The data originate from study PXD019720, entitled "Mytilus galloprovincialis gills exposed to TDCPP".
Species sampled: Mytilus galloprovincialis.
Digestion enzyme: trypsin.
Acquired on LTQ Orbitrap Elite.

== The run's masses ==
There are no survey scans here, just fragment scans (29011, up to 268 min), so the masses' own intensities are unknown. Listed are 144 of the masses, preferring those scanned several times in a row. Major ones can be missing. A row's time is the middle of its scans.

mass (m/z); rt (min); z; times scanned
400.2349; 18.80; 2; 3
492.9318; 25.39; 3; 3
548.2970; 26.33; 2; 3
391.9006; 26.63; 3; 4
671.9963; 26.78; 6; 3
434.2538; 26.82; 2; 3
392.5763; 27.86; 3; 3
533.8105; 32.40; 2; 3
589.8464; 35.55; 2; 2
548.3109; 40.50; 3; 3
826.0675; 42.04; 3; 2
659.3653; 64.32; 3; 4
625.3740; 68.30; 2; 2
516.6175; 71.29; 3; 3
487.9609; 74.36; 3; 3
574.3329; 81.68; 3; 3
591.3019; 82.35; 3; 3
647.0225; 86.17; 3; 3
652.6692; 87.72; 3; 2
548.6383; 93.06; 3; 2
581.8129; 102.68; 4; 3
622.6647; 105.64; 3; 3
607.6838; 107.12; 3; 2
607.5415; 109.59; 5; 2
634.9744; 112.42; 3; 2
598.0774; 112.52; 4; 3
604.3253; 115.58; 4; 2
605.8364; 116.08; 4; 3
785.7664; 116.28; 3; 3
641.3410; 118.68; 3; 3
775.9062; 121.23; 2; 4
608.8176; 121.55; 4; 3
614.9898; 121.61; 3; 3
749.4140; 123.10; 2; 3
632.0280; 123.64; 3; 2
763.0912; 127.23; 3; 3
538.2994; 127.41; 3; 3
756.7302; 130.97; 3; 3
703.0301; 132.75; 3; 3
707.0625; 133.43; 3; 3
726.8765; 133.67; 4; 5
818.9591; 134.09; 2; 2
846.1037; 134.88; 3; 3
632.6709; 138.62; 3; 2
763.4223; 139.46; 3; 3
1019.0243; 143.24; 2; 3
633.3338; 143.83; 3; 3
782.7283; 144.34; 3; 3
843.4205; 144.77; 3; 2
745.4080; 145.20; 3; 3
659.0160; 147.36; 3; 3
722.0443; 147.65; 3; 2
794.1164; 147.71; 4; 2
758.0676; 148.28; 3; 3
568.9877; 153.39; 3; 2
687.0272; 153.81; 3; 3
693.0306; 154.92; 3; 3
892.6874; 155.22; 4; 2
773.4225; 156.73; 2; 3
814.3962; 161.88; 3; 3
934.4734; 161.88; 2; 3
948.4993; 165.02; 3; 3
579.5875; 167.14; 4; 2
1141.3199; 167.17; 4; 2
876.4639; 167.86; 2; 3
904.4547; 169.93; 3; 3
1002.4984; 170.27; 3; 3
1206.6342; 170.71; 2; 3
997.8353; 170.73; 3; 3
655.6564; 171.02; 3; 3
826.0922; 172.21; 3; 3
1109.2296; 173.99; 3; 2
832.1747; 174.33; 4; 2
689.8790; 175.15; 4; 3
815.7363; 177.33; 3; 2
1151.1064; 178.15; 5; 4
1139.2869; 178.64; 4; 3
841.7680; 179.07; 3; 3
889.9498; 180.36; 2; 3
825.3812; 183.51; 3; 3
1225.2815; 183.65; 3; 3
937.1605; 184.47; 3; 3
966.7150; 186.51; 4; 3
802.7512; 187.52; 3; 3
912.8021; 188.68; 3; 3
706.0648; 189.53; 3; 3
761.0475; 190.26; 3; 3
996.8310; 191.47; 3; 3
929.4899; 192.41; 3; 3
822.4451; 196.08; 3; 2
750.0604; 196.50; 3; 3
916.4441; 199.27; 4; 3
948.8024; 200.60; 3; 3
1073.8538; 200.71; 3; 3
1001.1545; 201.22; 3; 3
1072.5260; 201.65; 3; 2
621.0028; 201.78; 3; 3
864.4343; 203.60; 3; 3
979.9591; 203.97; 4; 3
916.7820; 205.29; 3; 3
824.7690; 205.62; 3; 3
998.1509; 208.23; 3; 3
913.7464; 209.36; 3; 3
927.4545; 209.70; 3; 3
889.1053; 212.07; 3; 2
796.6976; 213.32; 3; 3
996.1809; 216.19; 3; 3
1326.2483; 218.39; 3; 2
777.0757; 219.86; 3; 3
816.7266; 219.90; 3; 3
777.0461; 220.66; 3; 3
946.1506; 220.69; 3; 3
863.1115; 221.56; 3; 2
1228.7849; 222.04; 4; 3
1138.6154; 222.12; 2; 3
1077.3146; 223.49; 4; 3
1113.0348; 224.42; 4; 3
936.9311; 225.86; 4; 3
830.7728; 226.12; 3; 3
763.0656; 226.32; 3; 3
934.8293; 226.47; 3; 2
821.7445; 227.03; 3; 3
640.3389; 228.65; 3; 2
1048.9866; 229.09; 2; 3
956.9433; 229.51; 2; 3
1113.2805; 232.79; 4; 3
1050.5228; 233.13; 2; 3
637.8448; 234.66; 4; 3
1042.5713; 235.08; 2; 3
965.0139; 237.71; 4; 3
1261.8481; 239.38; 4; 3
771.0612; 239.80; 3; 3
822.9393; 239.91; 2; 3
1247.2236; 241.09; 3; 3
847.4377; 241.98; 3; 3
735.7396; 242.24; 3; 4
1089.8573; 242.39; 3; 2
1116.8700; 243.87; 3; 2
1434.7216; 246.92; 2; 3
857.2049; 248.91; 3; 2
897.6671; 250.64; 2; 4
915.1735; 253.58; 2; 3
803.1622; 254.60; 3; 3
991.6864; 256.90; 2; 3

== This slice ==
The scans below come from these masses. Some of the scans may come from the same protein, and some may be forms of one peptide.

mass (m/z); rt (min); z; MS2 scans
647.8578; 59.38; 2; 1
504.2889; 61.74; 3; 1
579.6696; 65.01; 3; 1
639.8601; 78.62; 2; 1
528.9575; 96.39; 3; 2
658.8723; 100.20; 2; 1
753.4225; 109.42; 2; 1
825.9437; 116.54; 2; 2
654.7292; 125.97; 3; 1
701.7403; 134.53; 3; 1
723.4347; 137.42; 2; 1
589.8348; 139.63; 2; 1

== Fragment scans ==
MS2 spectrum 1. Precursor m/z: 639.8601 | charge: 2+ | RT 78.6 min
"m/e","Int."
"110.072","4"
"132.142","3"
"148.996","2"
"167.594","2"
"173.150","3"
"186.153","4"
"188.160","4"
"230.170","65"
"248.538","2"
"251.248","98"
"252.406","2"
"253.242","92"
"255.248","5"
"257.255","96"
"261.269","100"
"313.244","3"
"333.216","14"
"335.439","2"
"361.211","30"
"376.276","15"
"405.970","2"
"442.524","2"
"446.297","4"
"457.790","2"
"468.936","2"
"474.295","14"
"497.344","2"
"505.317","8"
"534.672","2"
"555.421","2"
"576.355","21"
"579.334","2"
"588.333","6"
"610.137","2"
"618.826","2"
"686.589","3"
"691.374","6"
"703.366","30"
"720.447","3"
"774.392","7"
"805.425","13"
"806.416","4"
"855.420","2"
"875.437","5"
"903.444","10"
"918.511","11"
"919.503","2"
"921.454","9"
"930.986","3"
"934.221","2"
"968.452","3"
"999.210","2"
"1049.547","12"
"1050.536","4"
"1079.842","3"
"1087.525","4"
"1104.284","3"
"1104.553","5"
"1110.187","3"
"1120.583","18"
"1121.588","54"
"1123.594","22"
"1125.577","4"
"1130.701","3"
What it could be:
* [+229.1629]-MINDAEK[+229.1629] | 99%
From: Endoplasmic reticulum chaperone BIP (MGAL_10B043700, A0A8B6DZ82)
Annotation:
intact tag 230.170
b4 703.366
b1 361.211
y3 576.355
y1 376.276
a1 333.216
b2 474.295
y5 805.425
y6 918.511
b6 903.444
y2 505.317
b3 588.333
a2 446.297

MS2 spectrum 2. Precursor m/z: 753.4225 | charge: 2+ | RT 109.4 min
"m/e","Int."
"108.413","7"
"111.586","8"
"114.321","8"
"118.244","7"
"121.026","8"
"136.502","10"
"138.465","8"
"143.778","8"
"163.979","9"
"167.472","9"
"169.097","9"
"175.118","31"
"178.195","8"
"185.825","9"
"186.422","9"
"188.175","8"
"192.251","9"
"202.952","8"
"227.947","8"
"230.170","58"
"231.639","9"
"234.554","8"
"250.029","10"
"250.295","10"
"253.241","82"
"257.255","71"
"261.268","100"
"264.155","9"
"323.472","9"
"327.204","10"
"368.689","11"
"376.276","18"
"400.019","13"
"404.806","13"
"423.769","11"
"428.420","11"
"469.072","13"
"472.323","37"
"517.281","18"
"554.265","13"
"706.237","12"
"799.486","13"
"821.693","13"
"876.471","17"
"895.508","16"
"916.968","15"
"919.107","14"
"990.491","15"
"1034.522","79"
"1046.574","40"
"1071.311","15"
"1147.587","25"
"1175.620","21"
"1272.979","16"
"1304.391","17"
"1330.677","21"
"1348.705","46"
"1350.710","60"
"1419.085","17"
What it could be:
* [+229.1629]-TEGISTTDIIAR | 99%
From: choline-phosphate cytidylyltransferase (MGAL_10B026446, A0A8B6HI88)
Annotation:
b8 1034.522
intact tag 230.170
y10 1046.574
y4 472.323
y1 175.118
b9 1147.587
y11 1175.620
b3 517.281
y8 876.471

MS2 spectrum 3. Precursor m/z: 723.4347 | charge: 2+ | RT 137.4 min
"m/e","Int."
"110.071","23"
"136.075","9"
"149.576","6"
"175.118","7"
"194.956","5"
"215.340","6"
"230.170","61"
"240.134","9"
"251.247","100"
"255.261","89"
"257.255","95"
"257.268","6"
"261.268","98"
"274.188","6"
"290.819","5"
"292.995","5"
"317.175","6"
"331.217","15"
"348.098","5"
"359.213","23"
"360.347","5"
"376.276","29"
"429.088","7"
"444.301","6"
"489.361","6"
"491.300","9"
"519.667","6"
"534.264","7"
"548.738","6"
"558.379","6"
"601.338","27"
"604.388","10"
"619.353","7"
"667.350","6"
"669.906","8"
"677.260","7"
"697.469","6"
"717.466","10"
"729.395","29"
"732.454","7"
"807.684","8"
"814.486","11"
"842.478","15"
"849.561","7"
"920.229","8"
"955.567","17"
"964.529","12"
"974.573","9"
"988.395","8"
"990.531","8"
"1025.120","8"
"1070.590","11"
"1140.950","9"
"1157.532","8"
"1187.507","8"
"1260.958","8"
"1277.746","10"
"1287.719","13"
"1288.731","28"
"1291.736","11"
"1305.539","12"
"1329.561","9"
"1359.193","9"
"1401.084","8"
What it could be:
* [+229.1629]-EIEQLIDK[+229.1629] | 99%
From: FGFR1 oncogene partner 2 homolog (MGAL_10B082178, A0A8B6HID7)
Annotation:
intact tag 230.170
y1 376.276
b4 729.395
b3 601.338
b1 359.213
b6 955.567
a1 331.217
b5 842.478
b7 1070.590
a5 814.486
y3 604.388
y4 717.466
y6 974.573
y2 491.300
a2 444.301

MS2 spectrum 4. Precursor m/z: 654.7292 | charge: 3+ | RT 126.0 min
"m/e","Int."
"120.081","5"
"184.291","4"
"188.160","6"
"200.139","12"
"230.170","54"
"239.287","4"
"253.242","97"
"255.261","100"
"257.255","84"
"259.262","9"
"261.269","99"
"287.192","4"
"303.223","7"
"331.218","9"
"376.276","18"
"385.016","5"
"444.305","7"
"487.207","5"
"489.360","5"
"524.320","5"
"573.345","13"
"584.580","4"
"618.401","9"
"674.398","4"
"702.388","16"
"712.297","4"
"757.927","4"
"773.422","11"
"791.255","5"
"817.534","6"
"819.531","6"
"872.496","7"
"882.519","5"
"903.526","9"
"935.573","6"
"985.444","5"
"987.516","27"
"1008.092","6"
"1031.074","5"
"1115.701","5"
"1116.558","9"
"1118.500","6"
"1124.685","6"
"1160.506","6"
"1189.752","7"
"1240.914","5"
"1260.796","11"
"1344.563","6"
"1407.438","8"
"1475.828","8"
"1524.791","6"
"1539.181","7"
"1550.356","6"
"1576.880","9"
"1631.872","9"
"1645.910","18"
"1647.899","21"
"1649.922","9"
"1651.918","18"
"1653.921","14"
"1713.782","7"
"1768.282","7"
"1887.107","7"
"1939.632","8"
What it could be:
* [+229.1629]-TIEEAVDEK[+229.1629]IK[+229.1629] | 99%
From: Endoplasmic reticulum chaperone BIP (MGAL_10B043700, A0A8B6DZ82)
Annotation:
intact tag 230.170
b7 987.516
y1 376.276
b4 702.388
b3 573.345
y7 1260.796
b5 773.422
b1 331.218
b8 1116.558
b2 444.305
y6 1189.752
a1 303.223
b6 872.496
y2 489.360
a4 674.398

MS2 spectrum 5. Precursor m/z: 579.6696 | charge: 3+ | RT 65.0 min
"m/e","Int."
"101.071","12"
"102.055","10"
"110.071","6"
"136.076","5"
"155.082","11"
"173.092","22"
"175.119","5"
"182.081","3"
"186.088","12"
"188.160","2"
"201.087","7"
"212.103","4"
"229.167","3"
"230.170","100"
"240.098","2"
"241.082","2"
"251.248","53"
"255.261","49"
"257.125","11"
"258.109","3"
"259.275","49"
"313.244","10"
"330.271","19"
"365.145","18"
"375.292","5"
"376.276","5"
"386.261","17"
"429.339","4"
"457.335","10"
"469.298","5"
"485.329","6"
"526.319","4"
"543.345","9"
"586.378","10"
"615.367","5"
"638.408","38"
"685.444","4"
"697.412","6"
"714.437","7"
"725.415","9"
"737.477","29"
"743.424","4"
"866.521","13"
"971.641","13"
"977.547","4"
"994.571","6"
What it could be:
* EAGQK[+229.1629]QEVK[+229.1629]VY | 99%
From: Small ribosomal subunit protein uS5 (MGAL_10B072750, A0A8B6HN22)
Annotation:
intact tag 230.170
y3 638.408
y4 737.477
a2 173.092
y5 866.521
immonium Q 101.071
int AGQ 257.125
int EVK[+229.1629] 586.378
a1 102.055
int GQK[+229.1629] 543.345
b5-H2O 725.415
int K[+229.1629]QEV 714.437
b2 201.087
y6 994.571
immonium Y 136.076
int K[+229.1629]QE 615.367
y6-NH3 977.547
int EVK[+229.1629]V 685.444
b5 743.424
y1 182.081
b3 258.109
b3-H2O 240.098

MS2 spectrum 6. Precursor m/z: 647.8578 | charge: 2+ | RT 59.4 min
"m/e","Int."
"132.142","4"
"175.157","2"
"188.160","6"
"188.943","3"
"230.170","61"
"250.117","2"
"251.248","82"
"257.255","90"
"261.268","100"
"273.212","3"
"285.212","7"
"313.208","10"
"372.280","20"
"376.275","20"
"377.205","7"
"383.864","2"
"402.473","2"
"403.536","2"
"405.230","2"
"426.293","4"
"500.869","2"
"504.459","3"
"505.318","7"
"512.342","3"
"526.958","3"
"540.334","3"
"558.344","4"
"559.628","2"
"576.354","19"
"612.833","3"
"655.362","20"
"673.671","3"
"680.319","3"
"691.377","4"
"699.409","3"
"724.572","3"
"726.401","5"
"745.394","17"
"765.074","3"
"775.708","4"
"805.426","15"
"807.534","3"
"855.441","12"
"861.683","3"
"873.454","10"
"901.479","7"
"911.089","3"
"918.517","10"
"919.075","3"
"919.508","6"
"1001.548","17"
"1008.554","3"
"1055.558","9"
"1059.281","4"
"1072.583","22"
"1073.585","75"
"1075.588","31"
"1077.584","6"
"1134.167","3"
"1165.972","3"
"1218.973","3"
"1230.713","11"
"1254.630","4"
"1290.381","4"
Compared with scan 1, this peptide measures about 16.00 Da heavier. Shared peaks include scan 1's y1, y2, y3, y5 and y6. Moved by the same mass: scan 1's b1 to 377.205.
What it could be:
* [+229.1629]-M[+15.9949]INDAEK[+229.1629] | 90%
From: Endoplasmic reticulum chaperone BIP (MGAL_10B043700, A0A8B6DZ82)
Annotation:
intact tag 230.170
b4-CH4SO 655.362
y1 376.275
y3 576.354
y5 805.426
b6-CH4SO 855.441
y6 918.517
b1 377.205
y2 505.318
y6-NH3 901.479
b5-CH4SO 726.401
y3-H2O 558.344
y4 691.377
b2-CH4SO 426.293
b3-CH4SO 540.334

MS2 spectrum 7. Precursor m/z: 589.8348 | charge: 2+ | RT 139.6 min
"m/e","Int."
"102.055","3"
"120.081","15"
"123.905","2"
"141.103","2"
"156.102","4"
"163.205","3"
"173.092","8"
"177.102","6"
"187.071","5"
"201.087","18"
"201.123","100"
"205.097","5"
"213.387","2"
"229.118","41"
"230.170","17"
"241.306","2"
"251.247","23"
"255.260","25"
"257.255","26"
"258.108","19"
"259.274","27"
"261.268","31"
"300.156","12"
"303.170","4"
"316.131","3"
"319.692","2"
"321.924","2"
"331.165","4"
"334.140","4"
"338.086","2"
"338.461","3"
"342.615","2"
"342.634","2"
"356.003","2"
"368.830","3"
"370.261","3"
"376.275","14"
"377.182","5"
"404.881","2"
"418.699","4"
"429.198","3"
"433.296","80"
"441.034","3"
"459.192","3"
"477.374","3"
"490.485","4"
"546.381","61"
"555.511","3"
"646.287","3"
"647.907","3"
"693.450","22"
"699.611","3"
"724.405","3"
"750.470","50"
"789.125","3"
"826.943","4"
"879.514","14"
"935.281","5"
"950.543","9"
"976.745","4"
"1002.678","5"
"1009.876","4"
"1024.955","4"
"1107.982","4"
What it could be:
* DIAEGFLGK[+229.1629] | 99%
From: Endoplasmic reticulum chaperone BIP (MGAL_10B043700, A0A8B6DZ82)
Annotation:
a2 201.123
y2 433.296
y3 546.381
y5 750.470
b2 229.118
y4 693.450
int AEG 258.108
int AE 201.087
intact tag 230.170
immonium F 120.081
y1 376.275
y6 879.514
b3 300.156
y7 950.543
int AE-CO 173.092
int GF-CO 177.102
int GF 205.097
int EG 187.071
int EGF 334.140
b4 429.198
immonium E 102.055
int EGF-H2O 316.131

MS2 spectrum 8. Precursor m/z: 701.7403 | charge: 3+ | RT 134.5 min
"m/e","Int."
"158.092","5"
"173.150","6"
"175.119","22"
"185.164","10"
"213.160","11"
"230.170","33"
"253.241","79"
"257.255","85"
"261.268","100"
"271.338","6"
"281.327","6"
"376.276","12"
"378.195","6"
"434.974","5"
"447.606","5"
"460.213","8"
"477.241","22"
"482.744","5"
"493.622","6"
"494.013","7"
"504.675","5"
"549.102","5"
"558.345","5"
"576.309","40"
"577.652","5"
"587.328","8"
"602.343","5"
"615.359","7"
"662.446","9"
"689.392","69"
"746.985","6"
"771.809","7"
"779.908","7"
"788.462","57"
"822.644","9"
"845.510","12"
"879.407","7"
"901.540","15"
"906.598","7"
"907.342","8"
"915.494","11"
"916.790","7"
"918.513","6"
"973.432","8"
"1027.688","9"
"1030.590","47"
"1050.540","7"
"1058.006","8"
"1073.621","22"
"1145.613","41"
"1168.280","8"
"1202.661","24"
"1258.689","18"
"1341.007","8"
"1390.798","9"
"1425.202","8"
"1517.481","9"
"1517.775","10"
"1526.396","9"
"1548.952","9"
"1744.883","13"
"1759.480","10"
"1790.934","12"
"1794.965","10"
What it could be:
* [+229.1629]-K[+229.1629]EEIDEIVLVGGSTR | 99%
From: Endoplasmic reticulum chaperone BIP (MGAL_10B043700, A0A8B6DZ82)
Annotation:
y7 689.392
y8 788.462
y10 1030.590
y11 1145.613
y6 576.309
intact tag 230.170
b6 1202.661
b5 1073.621
y5 477.241
y1 175.119
y12 1258.689
y9 901.540
b3 845.510
y5-NH3 460.213
y1-NH3 158.092

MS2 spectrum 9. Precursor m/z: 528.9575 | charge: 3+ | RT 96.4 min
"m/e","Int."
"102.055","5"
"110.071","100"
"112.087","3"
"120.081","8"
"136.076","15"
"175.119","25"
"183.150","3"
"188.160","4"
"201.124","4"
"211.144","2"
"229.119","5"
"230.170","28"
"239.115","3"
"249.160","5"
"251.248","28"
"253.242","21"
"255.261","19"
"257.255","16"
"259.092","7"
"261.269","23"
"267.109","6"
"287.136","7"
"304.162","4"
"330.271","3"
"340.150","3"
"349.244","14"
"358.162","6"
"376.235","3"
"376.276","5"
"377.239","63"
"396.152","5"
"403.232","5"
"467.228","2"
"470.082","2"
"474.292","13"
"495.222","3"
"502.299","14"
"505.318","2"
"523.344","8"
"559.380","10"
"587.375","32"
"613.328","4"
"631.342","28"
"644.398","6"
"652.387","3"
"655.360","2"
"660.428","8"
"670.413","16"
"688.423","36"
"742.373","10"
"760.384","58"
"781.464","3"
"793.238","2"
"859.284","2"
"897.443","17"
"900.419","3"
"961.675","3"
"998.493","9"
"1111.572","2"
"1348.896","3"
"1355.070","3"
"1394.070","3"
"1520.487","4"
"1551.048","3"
What it could be:
* [+229.1629]-FPLTHEEVVER | 99%
From: Leucine-rich repeat-containing protein 71 (MGAL_10B038159, A0A8B6HPP0)
Annotation:
immonium H 110.071
b1 377.239
y6 760.384
b4 688.423
b3 587.375
intact tag 230.170
y5 631.342
y1 175.119
y7 897.443
b4-H2O 670.413
y4 502.299
a1 349.244
b2 474.292
y6-H2O 742.373
a3 559.380
y8 998.493
a4 660.428
immonium F 120.081
int EE 259.092
y2-NH3 287.136
int EEV 358.162
int HE 267.109
immonium E 102.055
int EV 229.119
y3 403.232
int HEE 396.152
int EV-CO 201.124
y2 304.162
y5-H2O 613.328
int TH 239.115
immonium R-NH3 112.087
int PL-CO 183.150
int HEEV 495.222
int EEV-H2O 340.150
y9 1111.572
int PL 211.144

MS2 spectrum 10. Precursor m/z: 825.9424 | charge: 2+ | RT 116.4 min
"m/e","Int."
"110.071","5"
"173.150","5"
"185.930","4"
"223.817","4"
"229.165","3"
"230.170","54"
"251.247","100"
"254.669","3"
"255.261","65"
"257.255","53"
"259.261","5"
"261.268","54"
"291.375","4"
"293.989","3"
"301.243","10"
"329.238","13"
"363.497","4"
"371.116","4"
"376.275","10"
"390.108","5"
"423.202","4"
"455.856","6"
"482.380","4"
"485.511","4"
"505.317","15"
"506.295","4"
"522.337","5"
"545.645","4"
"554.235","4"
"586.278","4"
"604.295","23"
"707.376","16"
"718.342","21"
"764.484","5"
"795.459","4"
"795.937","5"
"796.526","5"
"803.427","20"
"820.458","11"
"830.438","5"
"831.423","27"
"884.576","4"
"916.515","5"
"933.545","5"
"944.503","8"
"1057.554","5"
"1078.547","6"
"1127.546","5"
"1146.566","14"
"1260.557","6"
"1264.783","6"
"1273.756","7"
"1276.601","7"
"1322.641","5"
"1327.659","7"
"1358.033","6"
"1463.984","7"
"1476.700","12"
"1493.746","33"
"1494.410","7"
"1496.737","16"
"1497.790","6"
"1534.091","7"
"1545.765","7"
What it could be:
* [+229.1629]-VC[+57.0215]DNLLSDEK[+229.1629] | 99%
From: Uncharacterized protein (MGAL_10B000692, A0A8B6E764)
Annotation:
intact tag 230.170
b5 831.423
b3 604.295
b4 718.342
y5-NH3 803.427
y4 707.376
y2 505.317
b8 1146.566
b1 329.238
y5 820.458
a1 301.243
y1 376.275
b6 944.503
y9 1322.641
int C[+57.0215]DN 390.108
y6-NH3 916.515
y6 933.545

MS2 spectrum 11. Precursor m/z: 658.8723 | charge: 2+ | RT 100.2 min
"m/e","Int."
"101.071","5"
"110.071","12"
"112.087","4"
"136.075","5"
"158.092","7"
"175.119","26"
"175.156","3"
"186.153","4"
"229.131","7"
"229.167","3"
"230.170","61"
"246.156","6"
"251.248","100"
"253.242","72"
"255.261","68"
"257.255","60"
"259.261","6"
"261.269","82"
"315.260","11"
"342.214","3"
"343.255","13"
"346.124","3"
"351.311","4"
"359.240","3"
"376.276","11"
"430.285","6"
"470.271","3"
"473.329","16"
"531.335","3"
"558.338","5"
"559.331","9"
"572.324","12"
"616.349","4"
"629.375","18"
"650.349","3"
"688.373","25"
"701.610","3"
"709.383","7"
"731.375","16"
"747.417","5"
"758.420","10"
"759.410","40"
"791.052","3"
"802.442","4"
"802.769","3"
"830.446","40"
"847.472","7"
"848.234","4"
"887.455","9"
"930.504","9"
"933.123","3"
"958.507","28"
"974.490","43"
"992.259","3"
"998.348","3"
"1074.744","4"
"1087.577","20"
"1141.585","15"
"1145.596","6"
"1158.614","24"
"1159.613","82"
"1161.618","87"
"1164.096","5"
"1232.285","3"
What it could be:
* [+229.1629]-LSEEAAQLAR | 99%
From: Uncharacterized protein (MGAL_10B000692, A0A8B6E764)
Annotation:
intact tag 230.170
y9 974.490
b6 830.446
b5 759.410
b7 958.507
y1 175.119
b4 688.373
y6 629.375
b1 343.255
a1 315.260
y7 758.420
y8 887.455
b3 559.331
a7 930.504
y2-NH3 229.131
y1-NH3 158.092
y2 246.156
b2 430.285
immonium Q 101.071
y5 558.338
immonium R-NH3 112.087
int SEE 346.124
y3 359.240
y3-NH3 342.214
a3 531.335
y4-NH3 470.271

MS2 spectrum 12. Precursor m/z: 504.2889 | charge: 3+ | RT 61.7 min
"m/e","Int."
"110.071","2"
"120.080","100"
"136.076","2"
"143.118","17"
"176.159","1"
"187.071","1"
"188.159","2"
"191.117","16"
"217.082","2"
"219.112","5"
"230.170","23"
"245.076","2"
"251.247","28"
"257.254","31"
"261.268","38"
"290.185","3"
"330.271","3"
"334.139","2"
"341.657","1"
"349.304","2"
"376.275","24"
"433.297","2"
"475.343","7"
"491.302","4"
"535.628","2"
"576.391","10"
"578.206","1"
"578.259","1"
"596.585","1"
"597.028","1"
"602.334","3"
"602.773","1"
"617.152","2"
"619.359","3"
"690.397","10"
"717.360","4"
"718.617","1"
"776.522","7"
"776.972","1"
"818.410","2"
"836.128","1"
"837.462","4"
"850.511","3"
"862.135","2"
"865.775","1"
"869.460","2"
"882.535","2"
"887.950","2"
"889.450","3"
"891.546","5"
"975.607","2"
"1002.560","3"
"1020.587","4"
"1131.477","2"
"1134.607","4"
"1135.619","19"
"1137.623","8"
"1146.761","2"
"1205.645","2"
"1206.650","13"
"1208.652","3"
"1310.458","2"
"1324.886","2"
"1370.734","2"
What it could be:
* FADEDK[+229.1629]TVK[+229.1629] | 85%
* other | 15%
From: Endoplasmic reticulum chaperone BIP (MGAL_10B043700, A0A8B6DZ82)
Annotation:
immonium F 120.080
y1 376.275
intact tag 230.170
a2 191.117
y3 576.391
y2 475.343
b2 219.112
int DEDK[+229.1629] 717.360
int EDK[+229.1629] 602.334
b3 334.139
b5 578.206

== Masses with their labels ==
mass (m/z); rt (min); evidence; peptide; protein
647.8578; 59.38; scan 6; [+229.1629]-M[+15.9949]INDAEK[+229.1629]; Endoplasmic reticulum chaperone BIP (A0A8B6DZ82)
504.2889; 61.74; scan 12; FADEDK[+229.1629]TVK[+229.1629]; Endoplasmic reticulum chaperone BIP (A0A8B6DZ82)
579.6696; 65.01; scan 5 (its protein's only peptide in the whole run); EAGQK[+229.1629]QEVK[+229.1629]VY; Small ribosomal subunit protein uS5 (A0A8B6HN22) (rests on one peptide)
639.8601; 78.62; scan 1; [+229.1629]-MINDAEK[+229.1629]; Endoplasmic reticulum chaperone BIP (A0A8B6DZ82)
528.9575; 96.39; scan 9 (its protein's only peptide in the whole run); [+229.1629]-FPLTHEEVVER; Leucine-rich repeat-containing protein 71 (A0A8B6HPP0) (rests on one peptide)
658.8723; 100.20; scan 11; [+229.1629]-LSEEAAQLAR; Uncharacterized protein (A0A8B6E764)
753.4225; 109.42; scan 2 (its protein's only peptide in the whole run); [+229.1629]-TEGISTTDIIAR; choline-phosphate cytidylyltransferase (A0A8B6HI88) (rests on one peptide)
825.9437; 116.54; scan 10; [+229.1629]-VC[+57.0215]DNLLSDEK[+229.1629]; Uncharacterized protein (A0A8B6E764)
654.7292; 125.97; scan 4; [+229.1629]-TIEEAVDEK[+229.1629]IK[+229.1629]; Endoplasmic reticulum chaperone BIP (A0A8B6DZ82)
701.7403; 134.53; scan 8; [+229.1629]-K[+229.1629]EEIDEIVLVGGSTR; Endoplasmic reticulum chaperone BIP (A0A8B6DZ82)
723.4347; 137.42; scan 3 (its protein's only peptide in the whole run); [+229.1629]-EIEQLIDK[+229.1629]; FGFR1 oncogene partner 2 homolog (A0A8B6HID7) (rests on one peptide)
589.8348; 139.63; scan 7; DIAEGFLGK[+229.1629]; Endoplasmic reticulum chaperone BIP (A0A8B6DZ82)

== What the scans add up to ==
- Scans 1, 4, 6, 7, 8 and 12: 5 peptides of Endoplasmic reticulum chaperone BIP (MGAL_10B043700, A0A8B6DZ82). These scans cover residues 205-213, 403-417, 591-606 and 643-653 of its 712 residues.
- Scans 10 and 11: 2 peptides of Uncharacterized protein (MGAL_10B000692, A0A8B6E764). These scans cover residues 131-140 and 237-246 of its 361 residues.